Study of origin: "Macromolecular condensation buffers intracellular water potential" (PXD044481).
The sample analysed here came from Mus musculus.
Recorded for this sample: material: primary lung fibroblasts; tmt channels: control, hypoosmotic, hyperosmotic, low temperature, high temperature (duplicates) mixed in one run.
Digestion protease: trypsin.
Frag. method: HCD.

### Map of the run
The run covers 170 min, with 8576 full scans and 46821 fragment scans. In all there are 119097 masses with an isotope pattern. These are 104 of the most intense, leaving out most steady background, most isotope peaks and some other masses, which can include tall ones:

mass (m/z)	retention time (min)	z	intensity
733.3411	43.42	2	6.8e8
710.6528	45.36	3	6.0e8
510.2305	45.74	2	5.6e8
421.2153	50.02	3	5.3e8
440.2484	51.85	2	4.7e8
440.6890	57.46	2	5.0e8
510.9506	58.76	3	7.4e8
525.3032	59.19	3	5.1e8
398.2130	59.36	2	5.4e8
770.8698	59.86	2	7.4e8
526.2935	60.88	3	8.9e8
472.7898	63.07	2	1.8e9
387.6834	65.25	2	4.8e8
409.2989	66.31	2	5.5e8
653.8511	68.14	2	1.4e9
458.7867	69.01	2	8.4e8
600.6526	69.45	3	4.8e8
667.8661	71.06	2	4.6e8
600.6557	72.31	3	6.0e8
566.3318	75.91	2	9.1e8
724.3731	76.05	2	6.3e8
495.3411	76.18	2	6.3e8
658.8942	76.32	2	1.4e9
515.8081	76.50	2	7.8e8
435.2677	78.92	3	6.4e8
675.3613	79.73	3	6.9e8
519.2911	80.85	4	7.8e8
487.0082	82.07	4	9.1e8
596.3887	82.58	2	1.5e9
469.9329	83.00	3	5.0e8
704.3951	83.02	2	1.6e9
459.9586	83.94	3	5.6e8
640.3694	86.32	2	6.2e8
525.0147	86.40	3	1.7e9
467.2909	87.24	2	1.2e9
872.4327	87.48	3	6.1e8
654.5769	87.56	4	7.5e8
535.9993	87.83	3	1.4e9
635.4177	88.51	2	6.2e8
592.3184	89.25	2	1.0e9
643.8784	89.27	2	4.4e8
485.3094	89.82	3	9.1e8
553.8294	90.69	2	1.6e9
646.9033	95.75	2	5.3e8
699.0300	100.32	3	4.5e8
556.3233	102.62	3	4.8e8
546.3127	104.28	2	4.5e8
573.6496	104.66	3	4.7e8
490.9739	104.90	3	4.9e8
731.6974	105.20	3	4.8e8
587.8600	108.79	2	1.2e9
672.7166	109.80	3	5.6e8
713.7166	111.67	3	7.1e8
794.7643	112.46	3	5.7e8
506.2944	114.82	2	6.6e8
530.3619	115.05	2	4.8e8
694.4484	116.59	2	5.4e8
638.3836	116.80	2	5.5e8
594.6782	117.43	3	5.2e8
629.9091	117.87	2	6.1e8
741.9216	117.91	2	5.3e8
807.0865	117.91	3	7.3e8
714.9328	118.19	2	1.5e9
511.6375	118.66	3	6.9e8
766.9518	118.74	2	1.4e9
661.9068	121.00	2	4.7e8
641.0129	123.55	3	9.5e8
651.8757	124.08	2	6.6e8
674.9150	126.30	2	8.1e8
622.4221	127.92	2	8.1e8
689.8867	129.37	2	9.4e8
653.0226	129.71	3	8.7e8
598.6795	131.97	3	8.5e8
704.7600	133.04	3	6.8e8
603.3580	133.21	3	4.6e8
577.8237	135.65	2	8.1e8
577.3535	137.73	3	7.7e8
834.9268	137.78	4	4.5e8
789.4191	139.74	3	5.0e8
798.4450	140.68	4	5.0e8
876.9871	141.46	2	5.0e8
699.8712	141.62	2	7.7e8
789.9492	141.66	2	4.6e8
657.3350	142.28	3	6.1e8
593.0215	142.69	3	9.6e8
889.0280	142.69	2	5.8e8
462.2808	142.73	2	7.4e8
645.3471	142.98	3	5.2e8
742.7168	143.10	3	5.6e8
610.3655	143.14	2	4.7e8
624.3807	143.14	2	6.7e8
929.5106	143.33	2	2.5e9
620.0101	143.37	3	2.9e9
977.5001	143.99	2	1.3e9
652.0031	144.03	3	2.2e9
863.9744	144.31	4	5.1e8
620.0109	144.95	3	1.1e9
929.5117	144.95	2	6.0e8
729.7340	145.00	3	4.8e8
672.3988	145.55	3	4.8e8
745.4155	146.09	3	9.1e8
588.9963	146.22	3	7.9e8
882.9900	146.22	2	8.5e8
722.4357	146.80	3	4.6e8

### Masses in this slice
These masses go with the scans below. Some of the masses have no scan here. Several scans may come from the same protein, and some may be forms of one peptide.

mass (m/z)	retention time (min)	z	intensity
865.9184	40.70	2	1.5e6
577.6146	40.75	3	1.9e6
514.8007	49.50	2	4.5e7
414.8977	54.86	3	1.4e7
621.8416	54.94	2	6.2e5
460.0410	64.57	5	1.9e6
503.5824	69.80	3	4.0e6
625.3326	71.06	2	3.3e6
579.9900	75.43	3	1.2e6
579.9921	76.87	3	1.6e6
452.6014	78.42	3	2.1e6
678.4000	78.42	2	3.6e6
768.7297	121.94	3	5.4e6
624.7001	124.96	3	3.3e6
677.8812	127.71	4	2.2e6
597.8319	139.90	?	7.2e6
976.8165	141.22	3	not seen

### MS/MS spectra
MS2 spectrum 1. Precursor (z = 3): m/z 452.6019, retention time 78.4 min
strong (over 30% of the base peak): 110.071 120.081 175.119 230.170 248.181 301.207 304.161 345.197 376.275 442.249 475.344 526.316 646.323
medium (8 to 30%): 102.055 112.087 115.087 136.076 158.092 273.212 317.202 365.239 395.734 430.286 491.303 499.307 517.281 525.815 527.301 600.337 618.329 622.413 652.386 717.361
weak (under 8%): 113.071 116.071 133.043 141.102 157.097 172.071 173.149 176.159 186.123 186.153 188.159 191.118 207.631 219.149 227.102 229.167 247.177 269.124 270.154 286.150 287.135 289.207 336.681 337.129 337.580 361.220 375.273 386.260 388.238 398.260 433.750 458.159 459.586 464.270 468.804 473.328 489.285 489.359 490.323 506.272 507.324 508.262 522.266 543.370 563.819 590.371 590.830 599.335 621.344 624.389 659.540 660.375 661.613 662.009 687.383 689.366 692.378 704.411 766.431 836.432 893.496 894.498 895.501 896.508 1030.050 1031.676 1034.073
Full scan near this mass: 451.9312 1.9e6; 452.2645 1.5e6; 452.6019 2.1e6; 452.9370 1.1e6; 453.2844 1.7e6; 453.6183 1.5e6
Assigned peaks: whole tag = 230.170, a1 = 317.202, b1 = 345.197, y1 = 376.275, b2 = 442.249, y2 = 491.303, y3 = 590.371, a4 = 624.389, b4 = 652.386, y4-NH3 = 687.383, y4 = 704.411, b5 = 766.431
Candidates: {"(+229.16)-DPPLNVDK(+229.16)": "secure, 99%"}
Source protein: Ras-related protein M-Ras (Mras, O08989)

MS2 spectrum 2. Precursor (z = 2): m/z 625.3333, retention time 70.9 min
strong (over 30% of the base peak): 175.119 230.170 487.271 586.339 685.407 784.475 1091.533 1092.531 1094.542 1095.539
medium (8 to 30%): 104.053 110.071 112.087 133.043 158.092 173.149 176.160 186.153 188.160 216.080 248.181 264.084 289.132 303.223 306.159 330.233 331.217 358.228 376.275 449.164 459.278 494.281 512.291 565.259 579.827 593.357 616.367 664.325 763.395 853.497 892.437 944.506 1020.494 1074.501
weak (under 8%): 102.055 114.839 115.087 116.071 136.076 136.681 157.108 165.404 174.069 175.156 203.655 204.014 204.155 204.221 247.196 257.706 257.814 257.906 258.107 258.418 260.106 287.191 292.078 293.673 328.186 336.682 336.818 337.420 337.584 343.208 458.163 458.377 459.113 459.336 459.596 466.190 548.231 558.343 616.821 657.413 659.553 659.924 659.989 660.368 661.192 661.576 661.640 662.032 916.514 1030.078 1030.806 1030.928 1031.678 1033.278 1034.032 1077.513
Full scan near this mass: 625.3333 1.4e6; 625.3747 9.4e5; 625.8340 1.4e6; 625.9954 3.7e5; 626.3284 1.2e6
Assigned peaks: E immonium = 102.055, M immonium = 104.053, R-NH3 immonium = 112.087, C(cam) immonium = 133.043, y1-H2O = 157.108, y1-NH3 = 158.092, y1 = 175.119, whole tag = 230.170, y2-NH3 = 289.132, y2 = 306.159, int(EVV) = 328.186, a1 = 330.233, b1 = 358.228, y3-NH3 = 449.164, a2 = 459.278, y3 = 466.190, b2 = 487.271, y4-NH3 = 548.231, a3 = 558.343, y4 = 565.259, b3 = 586.339, p-NH3(2+) = 616.821, a4 = 657.413, y5 = 664.325, b4 = 685.407, y6 = 763.395, b5 = 784.475, y7 = 892.437, a6 = 916.514, b6 = 944.506
Candidates: {"(+229.16)-QEVVVC(+57.02)MR": "secure, 99%"}
Source protein: SWI/SNF-related matrix-associated actin-dependent regulator of chromatin subfamily A member 4 (Smarca4, Q3TKT4)

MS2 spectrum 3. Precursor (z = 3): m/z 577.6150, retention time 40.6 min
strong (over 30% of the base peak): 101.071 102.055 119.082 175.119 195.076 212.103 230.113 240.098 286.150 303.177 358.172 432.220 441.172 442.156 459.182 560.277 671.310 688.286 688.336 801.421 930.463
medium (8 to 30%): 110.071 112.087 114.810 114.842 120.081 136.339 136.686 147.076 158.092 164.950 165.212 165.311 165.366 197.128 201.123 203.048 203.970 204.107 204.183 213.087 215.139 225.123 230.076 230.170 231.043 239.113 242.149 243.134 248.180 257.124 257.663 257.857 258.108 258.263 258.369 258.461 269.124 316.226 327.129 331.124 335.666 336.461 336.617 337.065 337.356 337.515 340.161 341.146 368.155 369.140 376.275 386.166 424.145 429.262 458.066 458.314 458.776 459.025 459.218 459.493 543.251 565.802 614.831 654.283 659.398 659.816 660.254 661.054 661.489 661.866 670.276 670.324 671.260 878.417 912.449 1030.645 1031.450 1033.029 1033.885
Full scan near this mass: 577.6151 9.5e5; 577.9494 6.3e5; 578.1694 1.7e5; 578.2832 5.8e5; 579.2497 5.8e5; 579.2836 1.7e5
Assigned peaks: Q immonium = 101.071, E immonium = 102.055, R-NH3 immonium = 112.087, y1-NH3 = 158.092, y1 = 175.119, b2-H2O = 212.103, b2-NH3 = 213.087, int(IE-CO) = 215.139, int(IE-H2O) = 225.123, int(ND) = 230.076, b2 = 230.113, int(QE-H2O) = 240.098, int(LQ) = 242.149, int(IE) = 243.134, int(QQ) = 257.124, int(QE) = 258.108, y2-NH3 = 286.150, y2 = 303.177, int(TND) = 331.124, y5-H2O(2+) = 335.666, b3-H2O = 340.161, b3-NH3 = 341.146, b3 = 358.172, int(QQE-H2O) = 368.155, int(QQE) = 386.166, y3 = 432.220, int(QTND) = 459.182, b4 = 459.218, y4-NH3 = 543.251, y4 = 560.277, b6-H2O = 670.276, y5-H2O = 670.324, b6-NH3 = 671.260, y5-NH3 = 671.310, b6 = 688.286, y5 = 688.336, y6 = 801.421, y7-H2O = 912.449, y7 = 930.463
Candidates: {"TQQTNDIELQQEQR": "secure, 99%"}
Source protein: Beta-mannosidase (Manba, Q8K2I4)

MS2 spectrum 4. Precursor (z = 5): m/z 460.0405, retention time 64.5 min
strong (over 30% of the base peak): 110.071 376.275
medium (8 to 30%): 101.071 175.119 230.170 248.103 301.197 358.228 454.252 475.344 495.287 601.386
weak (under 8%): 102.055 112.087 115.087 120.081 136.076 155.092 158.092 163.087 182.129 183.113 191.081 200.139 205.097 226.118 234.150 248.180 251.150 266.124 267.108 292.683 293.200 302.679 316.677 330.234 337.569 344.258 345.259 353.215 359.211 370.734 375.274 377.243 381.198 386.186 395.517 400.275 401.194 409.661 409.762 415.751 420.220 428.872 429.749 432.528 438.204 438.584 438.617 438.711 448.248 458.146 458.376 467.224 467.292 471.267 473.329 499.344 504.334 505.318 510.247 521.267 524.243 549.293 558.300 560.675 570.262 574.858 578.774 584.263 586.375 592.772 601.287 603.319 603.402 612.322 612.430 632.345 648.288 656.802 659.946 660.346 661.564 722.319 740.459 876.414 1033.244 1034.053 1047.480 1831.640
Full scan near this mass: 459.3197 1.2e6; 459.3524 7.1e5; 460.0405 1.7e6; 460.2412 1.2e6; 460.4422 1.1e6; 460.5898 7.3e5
Assigned peaks: Q immonium = 101.071, E immonium = 102.055, H immonium = 110.071, whole tag = 230.170, int(LH) = 251.150, int(HQ) = 266.124, int(HE) = 267.108, b3(2+) = 316.677, a1 = 330.234, b1 = 358.228, y4(2+) = 370.734, y1 = 376.275, b4(2+) = 381.198, b8(3+) = 395.517, b9(3+) = 438.204, b5(2+) = 438.711, b6(2+) = 467.224, a2 = 467.292, y2 = 475.344, b2 = 495.287, int(HQML) = 510.247, b7(2+) = 524.243, b8-NH3(2+) = 584.263, y3-NH3 = 586.375, b8(2+) = 592.772, y3 = 603.402, b3 = 632.345, b9-NH3(2+) = 648.288, b9(2+) = 656.802, b10(2+) = 722.319, y4 = 740.459, b5 = 876.414, b7 = 1047.480
Candidates: {"(+229.16)-QHHEDGNHQMLHQVK(+229.16)": "secure, 99%"}
Source protein: Beta-mannosidase (Manba, Q8K2I4)

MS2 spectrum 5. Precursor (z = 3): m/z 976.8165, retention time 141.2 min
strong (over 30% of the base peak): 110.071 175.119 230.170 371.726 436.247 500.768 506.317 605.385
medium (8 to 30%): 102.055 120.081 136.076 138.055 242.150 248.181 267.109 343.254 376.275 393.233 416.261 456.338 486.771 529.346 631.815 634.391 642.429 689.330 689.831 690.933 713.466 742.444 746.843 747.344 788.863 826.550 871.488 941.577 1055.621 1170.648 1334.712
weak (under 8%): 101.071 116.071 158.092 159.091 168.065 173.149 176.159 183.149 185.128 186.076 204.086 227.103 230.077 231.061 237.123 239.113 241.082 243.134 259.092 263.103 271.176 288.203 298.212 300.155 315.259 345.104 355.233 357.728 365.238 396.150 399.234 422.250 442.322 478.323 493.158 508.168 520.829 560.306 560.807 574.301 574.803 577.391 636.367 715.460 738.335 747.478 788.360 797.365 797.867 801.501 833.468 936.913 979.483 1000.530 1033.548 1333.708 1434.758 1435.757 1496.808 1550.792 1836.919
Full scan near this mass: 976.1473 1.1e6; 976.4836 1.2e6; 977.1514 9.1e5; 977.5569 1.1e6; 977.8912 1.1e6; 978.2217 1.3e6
Assigned peaks: Q immonium = 101.071, E immonium = 102.055, H immonium = 110.071, F immonium = 120.081, Y immonium = 136.076, y1-NH3 = 158.092, y1 = 175.119, int(IA) = 185.128, int(DN) = 230.077, whole tag = 230.170, int(DD) = 231.061, int(HE-CO) = 239.113, int(EE-H2O) = 241.082, int(LQ) = 242.150, int(EE) = 259.092, int(FD) = 263.103, int(HE) = 267.109, y2-NH3 = 271.176, y2 = 288.203, int(IAL) = 298.212, int(DIA) = 300.155, int(DND) = 345.104, int(LLQ) = 355.233, a1 = 365.238, b4(2+) = 371.726, b1 = 393.233, int(HEE) = 396.150, y3-NH3 = 399.234, y3 = 416.261, b5(2+) = 436.247, a2 = 478.323, int(FDDD) = 493.158, b6(2+) = 500.768, b2 = 506.317, int(YDND) = 508.168, y4 = 529.346, b7(2+) = 574.301, b7(2+) iso1 = 574.803, a3 = 577.391, b3 = 605.385, b8(2+) = 631.815, y5 = 642.429, b9(2+) = 689.330, b9(2+) iso1 = 689.831, y6 = 713.466, b4 = 742.444, b10(2+) = 746.843, b10(2+) iso1 = 747.344, b11-H2O(2+) = 788.360, b11-H2O(2+) iso1 = 788.863, b11(2+) = 797.365, b11(2+) iso1 = 797.867, y7 = 826.550, b5 = 871.488, y8 = 941.577, b6 = 1000.530, y9 = 1055.621, y10 = 1170.648, y11 = 1333.708, y11 iso1 = 1334.712, y12 = 1434.758, y12 iso1 = 1435.757
Candidates: {"(+229.16)-YIVHEEFDDDTYDNDIALLQLR isolated at M+2": "secure, 99%"}
Source protein: Tissue-type plasminogen activator (Plat, P11214)

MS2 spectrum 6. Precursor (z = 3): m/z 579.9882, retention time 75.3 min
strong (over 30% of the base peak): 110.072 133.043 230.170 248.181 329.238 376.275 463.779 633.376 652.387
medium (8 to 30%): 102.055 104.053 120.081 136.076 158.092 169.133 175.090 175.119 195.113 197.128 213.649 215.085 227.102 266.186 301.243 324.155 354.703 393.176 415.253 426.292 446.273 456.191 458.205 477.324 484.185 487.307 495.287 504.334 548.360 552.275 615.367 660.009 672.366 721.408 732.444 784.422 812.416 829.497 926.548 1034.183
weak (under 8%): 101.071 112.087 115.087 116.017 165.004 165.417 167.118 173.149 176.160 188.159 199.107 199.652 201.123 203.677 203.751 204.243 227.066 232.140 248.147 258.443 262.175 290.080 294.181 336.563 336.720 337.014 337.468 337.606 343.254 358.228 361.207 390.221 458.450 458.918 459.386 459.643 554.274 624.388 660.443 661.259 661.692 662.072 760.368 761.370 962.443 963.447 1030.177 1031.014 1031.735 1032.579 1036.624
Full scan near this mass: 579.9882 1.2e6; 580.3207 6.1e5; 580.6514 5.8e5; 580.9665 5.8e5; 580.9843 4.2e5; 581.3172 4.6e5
Assigned peaks: Q immonium = 101.071, E immonium = 102.055, C(cam) immonium = 133.043, whole tag = 230.170, int(PPV) = 294.181, a1 = 301.243, int(PPE) = 324.155, b1 = 329.238, y1 = 376.275, y5(2+) = 415.253, b2 = 426.292, y6(2+) = 463.779, int(PPEC(+57.02)) = 484.185, y2-NH3 = 487.307, y2 = 504.334, y3-H2O = 615.367, a4 = 624.388, y3 = 633.376, b4 = 652.387, y4 = 732.444, a5 = 784.422, b5 = 812.416, y5 = 829.497, y6 = 926.548
Candidates: {"(+229.16)-VPPEC(+57.02)PPVEQK(+229.16)": "probable, 90%"}
Source protein: Beta-mannosidase (Manba, Q8K2I4)

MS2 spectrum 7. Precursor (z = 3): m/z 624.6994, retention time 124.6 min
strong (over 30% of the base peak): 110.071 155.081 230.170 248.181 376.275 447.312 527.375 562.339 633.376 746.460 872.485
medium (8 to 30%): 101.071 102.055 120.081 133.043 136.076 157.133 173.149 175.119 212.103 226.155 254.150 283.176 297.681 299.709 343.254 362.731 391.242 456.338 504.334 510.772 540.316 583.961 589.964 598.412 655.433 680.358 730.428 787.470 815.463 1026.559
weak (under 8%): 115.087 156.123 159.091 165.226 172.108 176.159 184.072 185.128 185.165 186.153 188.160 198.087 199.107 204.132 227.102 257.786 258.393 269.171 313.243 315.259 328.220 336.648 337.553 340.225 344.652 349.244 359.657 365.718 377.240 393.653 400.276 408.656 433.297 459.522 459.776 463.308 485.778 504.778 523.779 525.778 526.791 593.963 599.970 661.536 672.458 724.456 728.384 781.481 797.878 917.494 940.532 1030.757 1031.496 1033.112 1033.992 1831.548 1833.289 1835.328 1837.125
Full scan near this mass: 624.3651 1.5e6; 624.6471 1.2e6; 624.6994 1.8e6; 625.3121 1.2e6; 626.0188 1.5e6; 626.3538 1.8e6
Assigned peaks: C(cam) immonium = 133.043, int(GPG) = 212.103, whole tag = 230.170, int(PGV) = 254.150, a1 = 315.259, b1 = 343.254, y1 = 376.275, y2 = 447.312, b2 = 456.338, b3 = 527.375, y3 = 562.339, b4 = 598.412, y4 = 633.376, b5 = 655.433, y5 = 746.460, a6 = 787.470, b6 = 815.463, b7 = 872.485, b9 = 1026.559
Candidates: {"(+229.16)-LLAAGC(+57.02)GPGVLADAK(+229.16) isolated at M+1": "secure, 99%"}
Source protein: Phagosome assembly factor 1 (Phaf1, Q922R1)

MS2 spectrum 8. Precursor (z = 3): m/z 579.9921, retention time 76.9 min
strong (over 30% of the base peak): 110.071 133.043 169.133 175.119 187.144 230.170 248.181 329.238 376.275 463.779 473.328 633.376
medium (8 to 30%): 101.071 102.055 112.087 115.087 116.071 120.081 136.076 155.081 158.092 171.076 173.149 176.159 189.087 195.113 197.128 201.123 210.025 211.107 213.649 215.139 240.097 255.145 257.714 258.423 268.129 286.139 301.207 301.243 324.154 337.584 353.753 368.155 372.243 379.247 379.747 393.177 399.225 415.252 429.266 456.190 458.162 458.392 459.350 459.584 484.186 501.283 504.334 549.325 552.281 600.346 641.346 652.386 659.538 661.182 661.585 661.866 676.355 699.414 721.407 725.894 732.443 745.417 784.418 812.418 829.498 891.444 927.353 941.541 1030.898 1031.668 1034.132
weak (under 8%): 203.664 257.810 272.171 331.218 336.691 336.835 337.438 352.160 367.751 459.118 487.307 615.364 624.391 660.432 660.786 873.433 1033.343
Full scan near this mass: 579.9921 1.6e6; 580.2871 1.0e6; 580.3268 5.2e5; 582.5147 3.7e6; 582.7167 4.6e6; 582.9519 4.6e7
Same precursor as scan 6, but 2 min later. The peaks in common include scan 6's b5, y1, y2, y3, y4, y5, y5(2+) and y6(2+).
Assigned peaks: Q immonium = 101.071, E immonium = 102.055, C(cam) immonium = 133.043, whole tag = 230.170, a1 = 301.243, b1 = 329.238, y1 = 376.275, y5(2+) = 415.252, y6(2+) = 463.779, y2-NH3 = 487.307, y2 = 504.334, y3-H2O = 615.364, a4 = 624.391, y3 = 633.376, b4 = 652.386, y4 = 732.443, a5 = 784.418, b5 = 812.418, y5 = 829.498
Candidates: {"(+229.16)-VPPEC(+57.02)PPVEQK(+229.16)": "secure, 99%"}
Source protein: Beta-mannosidase (Manba, Q8K2I4)

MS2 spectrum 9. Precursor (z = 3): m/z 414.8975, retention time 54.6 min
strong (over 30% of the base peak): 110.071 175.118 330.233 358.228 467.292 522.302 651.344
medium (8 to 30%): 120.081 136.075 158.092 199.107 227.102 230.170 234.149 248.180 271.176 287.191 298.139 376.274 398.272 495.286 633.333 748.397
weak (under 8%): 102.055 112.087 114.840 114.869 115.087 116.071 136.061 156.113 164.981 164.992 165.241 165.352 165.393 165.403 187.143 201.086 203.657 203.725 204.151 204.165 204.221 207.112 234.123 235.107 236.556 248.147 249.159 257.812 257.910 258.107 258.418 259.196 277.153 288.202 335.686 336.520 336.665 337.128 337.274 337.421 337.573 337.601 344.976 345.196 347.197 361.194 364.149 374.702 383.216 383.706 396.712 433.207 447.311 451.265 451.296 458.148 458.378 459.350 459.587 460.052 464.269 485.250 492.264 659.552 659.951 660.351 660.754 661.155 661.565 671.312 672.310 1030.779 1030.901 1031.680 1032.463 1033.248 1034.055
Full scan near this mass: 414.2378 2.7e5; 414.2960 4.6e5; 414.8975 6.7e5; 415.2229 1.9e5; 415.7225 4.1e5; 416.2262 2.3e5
Assigned peaks: E immonium = 102.055, H immonium = 110.071, R-NH3 immonium = 112.087, Y immonium = 136.075, y1-NH3 = 158.092, y1 = 175.118, int(PE-CO) = 199.107, int(EA) = 201.086, int(AY-CO) = 207.112, int(PE) = 227.102, whole tag = 230.170, int(AY) = 235.107, b3(2+) = 248.147, int(YL-CO) = 249.159, a1 = 259.196, y2-NH3 = 271.176, int(YL) = 277.153, b1 = 287.191, y2 = 288.202, int(PEA) = 298.139, a2 = 330.233, b2 = 358.228, b5(2+) = 361.194, int(EAY) = 364.149, y6(2+) = 374.702, b6(2+) = 396.712, y3 = 451.265, a3 = 467.292, b3 = 495.286, y4 = 522.302, y5-H2O = 633.333, y5 = 651.344, y6 = 748.397
Candidates: {"(+229.16)-GAHPEAYLR": "secure, 99%"}
Source protein: N-acetylglucosamine-6-phosphate deacetylase (Amdhd2, Q8JZV7)

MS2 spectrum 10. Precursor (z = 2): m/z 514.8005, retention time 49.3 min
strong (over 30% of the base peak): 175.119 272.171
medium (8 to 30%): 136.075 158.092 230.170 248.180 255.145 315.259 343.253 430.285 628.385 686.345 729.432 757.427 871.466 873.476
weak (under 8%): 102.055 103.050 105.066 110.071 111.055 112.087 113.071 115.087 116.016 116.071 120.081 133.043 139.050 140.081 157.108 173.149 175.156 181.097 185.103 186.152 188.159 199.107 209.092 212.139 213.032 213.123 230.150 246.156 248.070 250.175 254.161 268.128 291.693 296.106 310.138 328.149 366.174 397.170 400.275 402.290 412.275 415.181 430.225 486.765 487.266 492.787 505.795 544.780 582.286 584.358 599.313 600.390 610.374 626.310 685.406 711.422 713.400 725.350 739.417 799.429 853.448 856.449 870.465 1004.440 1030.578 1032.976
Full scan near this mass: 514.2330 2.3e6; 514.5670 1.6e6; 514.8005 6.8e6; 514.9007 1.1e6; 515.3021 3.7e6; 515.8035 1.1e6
Assigned peaks: E immonium = 102.055, R-NH3 immonium = 112.087, y1-H2O = 157.108, y1-NH3 = 158.092, y1 = 175.119, int(PT-H2O) = 181.097, int(PT) = 199.107, whole tag = 230.170, y2-H2O = 254.161, y2-NH3 = 255.145, y2 = 272.171, int(PTE-H2O) = 310.138, a1 = 315.259, int(PTE) = 328.149, b1 = 343.253, a2 = 402.290, b2-H2O = 412.275, int(SPTE) = 415.181, b2 = 430.285, p-H2O(2+) = 505.795, y5-NH3 = 582.286, y5 = 599.313, a4 = 600.390, b4-H2O = 610.374, b4 = 628.385, y6 = 686.345, a5 = 729.432, b5-H2O = 739.417, b5 = 757.427
Candidates: {"(+229.16)-LSPTEPR": "probable, 95%"}
Source protein: Secretory carrier-associated membrane protein 3 (Scamp3, O35609)

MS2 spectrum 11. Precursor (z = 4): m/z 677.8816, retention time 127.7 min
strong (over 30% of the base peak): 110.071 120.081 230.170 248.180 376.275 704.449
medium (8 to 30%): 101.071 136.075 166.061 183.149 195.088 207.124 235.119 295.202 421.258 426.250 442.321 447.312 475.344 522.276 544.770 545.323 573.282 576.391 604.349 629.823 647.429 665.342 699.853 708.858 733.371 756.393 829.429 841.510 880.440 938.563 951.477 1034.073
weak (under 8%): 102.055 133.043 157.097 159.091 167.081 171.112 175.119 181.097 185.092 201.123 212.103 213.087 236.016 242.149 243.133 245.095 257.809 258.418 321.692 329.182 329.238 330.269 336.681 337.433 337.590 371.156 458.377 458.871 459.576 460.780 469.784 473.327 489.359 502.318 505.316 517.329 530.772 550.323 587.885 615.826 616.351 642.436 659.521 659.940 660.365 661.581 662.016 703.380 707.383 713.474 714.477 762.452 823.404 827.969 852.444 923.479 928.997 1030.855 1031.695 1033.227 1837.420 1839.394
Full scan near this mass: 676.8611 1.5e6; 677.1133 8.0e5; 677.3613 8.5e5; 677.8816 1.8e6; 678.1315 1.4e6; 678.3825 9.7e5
Assigned peaks: Q immonium = 101.071, E immonium = 102.055, H immonium = 110.071, F immonium = 120.081, Y immonium = 136.075, int(GL) = 171.112, int(HG) = 195.088, int(SL) = 201.123, int(PH-CO) = 207.124, int(PN) = 212.103, whole tag = 230.170, int(PH) = 235.119, int(LQ) = 242.149, int(SLQ) = 329.182, y1 = 376.275, y6(2+) = 421.258, y7-H2O(2+) = 460.780, y7(2+) = 469.784, y2 = 475.344, b2 = 522.276, b7(2+) = 544.770, b8(2+) = 573.282, y3 = 576.391, b9(2+) = 629.823, y4 = 647.429, b10(2+) = 665.342, b11-H2O(2+) = 699.853, y5 = 704.449, b11(2+) = 708.858, b4 = 733.371, b12-H2O(2+) = 756.393, b13(2+) = 829.429, y6 = 841.510, a5 = 852.444, b5 = 880.440, a6 = 923.479, y7 = 938.563, b6 = 951.477
Candidates: {"(+229.16)-YEPNFAHGLASLQIPHGATVK(+229.16)": "probable, 90%"}
Source protein: Phagosome assembly factor 1 (Phaf1, Q922R1)

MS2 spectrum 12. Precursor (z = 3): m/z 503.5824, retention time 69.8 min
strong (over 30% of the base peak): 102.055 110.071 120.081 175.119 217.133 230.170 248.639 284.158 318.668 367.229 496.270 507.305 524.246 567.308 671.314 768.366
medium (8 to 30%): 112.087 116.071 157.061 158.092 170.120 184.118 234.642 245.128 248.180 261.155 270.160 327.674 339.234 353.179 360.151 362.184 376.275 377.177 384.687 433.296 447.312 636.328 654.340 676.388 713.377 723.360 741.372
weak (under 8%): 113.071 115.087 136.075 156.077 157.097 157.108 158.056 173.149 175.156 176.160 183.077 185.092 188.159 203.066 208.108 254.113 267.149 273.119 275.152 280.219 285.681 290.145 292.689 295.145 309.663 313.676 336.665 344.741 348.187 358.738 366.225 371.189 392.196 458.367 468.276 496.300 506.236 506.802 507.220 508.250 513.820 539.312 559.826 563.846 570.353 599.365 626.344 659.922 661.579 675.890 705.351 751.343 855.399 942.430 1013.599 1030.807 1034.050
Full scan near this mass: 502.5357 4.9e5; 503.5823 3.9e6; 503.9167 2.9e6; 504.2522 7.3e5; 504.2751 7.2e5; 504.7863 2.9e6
Assigned peaks: E immonium = 102.055, H immonium = 110.071, R-NH3 immonium = 112.087, F immonium = 120.081, int(SP-CO) = 157.097, y1-H2O = 157.108, y1-NH3 = 158.092, y1 = 175.119, b1(2+) = 184.118, int(SP) = 185.092, int(SD) = 203.066, int(PF-CO) = 217.133, whole tag = 230.170, int(PF) = 245.128, b2(2+) = 248.639, y4-NH3(2+) = 254.113, int(FF-CO) = 267.149, y2-NH3 = 273.119, b3-H2O(2+) = 275.152, b3(2+) = 284.158, y2 = 290.145, int(FF) = 295.145, b4-H2O(2+) = 318.668, b4(2+) = 327.674, a1 = 339.234, y3-NH3 = 360.151, b5-H2O(2+) = 362.184, b1 = 367.229, b5(2+) = 371.189, y3 = 377.177, y6(2+) = 384.687, int(PFF) = 392.196, a2 = 468.276, b2 = 496.270, y4-H2O = 506.236, y4-NH3 = 507.220, y4 = 524.246, a3 = 539.312, b3 = 567.308, a4 = 626.344, b4-H2O = 636.328, b4 = 654.340, y5 = 671.314, a5 = 713.377, b5-H2O = 723.360, b5 = 741.372, y6-NH3 = 751.343, y6 = 768.366, y7 = 855.399, y8 = 942.430
Candidates: {"(+229.16)-HEASSPFFSDR": "secure, 99%"}
Source protein: Tissue-type plasminogen activator (Plat, P11214)

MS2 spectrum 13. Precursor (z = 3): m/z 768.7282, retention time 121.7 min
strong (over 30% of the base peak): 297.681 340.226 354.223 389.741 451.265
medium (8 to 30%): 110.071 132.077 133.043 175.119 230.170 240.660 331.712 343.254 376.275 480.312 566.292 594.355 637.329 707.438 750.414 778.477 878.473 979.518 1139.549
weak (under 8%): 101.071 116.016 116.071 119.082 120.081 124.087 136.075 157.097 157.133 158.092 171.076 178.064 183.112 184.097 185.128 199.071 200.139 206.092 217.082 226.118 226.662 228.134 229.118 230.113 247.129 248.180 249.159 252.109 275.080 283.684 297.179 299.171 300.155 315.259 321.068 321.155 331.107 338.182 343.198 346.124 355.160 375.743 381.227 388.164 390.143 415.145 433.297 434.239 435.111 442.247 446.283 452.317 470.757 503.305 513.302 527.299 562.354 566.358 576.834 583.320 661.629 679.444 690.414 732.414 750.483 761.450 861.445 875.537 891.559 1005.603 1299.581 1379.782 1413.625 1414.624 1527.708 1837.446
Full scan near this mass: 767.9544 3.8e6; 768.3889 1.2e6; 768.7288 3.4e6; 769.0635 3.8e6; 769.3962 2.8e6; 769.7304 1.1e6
Assigned peaks: Q immonium = 101.071, H immonium = 110.071, C(cam) immonium = 133.043, Y immonium = 136.075, int(LA-CO) = 157.133, y1-NH3 = 158.092, y1 = 175.119, int(LA) = 185.128, int(NL-CO) = 200.139, int(NL) = 228.134, int(DL) = 229.118, int(TQ) = 230.113, whole tag = 230.170, b2(2+) = 240.660, int(HN) = 252.109, int(NC(+57.02)) = 275.080, b3(2+) = 297.681, int(NLA) = 299.171, int(LAD) = 300.155, a1 = 315.259, int(C(+57.02)C(+57.02)) = 321.068, y2-NH3 = 321.155, y2 = 338.182, int(TQL) = 343.198, b1 = 343.254, b4(2+) = 354.223, b5-NH3(2+) = 381.227, int(LNC(+57.02)) = 388.164, b5(2+) = 389.741, int(C(+57.02)TQ) = 390.143, y3-NH3 = 434.239, int(NC(+57.02)C(+57.02)) = 435.111, b6(2+) = 446.283, y3 = 451.265, a2 = 452.317, b2 = 480.312, b7(2+) = 503.305, y4 = 566.292, a3 = 566.358, b8(2+) = 583.320, b3 = 594.355, y5 = 637.329, a4 = 679.444, b4-NH3 = 690.414, b4 = 707.438, y6 = 750.414, a5 = 750.483, b5-NH3 = 761.450, b5 = 778.477, y7-NH3 = 861.445, y7 = 878.473, b6 = 891.559, y8 = 979.518, b7 = 1005.603, y9 = 1139.549, y10 = 1299.581, y11 = 1413.625, y11 iso1 = 1414.624
Candidates: {"(+229.16)-IHNLALNC(+57.02)C(+57.02)TQLADLYR": "secure, 99%"}
Source protein: SEC24 homolog C, COPII coat complex component (Sec24c, G3X972)

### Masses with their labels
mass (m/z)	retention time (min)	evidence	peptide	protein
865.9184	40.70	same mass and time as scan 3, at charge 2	TQQTNDIELQQEQR	Manba
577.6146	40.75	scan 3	TQQTNDIELQQEQR	Manba
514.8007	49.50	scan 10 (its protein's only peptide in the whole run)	(+229.16)-LSPTEPR	Scamp3 (rests on one peptide)
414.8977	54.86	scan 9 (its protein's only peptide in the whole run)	(+229.16)-GAHPEAYLR	Amdhd2 (rests on one peptide)
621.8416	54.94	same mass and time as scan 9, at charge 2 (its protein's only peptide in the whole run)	(+229.16)-GAHPEAYLR	Amdhd2 (rests on one peptide)
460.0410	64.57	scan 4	(+229.16)-QHHEDGNHQMLHQVK(+229.16)	Manba
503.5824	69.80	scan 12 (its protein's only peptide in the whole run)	(+229.16)-HEASSPFFSDR	Plat (rests on one peptide)
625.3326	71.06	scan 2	(+229.16)-QEVVVC(+57.02)MR	Smarca4
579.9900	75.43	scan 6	(+229.16)-VPPEC(+57.02)PPVEQK(+229.16)	Manba
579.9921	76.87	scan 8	(+229.16)-VPPEC(+57.02)PPVEQK(+229.16)	Manba
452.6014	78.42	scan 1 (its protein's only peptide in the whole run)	(+229.16)-DPPLNVDK(+229.16)	Mras (rests on one peptide)
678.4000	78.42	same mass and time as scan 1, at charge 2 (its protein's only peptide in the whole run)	(+229.16)-DPPLNVDK(+229.16)	Mras (rests on one peptide)
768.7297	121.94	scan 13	(+229.16)-IHNLALNC(+57.02)C(+57.02)TQLADLYR	Sec24c
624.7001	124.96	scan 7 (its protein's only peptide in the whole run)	(+229.16)-LLAAGC(+57.02)GPGVLADAK(+229.16) isolated at M+1	Phaf1 (rests on one peptide)
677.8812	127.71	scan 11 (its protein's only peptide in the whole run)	(+229.16)-YEPNFAHGLASLQIPHGATVK(+229.16)	Phaf1 (rests on one peptide)
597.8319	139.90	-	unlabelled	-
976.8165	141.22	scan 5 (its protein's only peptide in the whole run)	(+229.16)-YIVHEEFDDDTYDNDIALLQLR isolated at M+2	Plat (rests on one peptide)

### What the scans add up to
- Scans 3, 4, 6 and 8: 3 peptides of Beta-mannosidase (Manba, Q8K2I4). These scans cover residues 163-173, 260-273 and 586-600 of its 879 residues.
- Scans 5 and 12: 2 peptides of Tissue-type plasminogen activator (Plat, P11214). These scans cover residues 390-411 and 450-460 of its 559 residues.
- Scans 7 and 11: 2 peptides of Phagosome assembly factor 1 (Phaf1, Q922R1). These scans cover residues 149-169 and 217-231 of its 422 residues.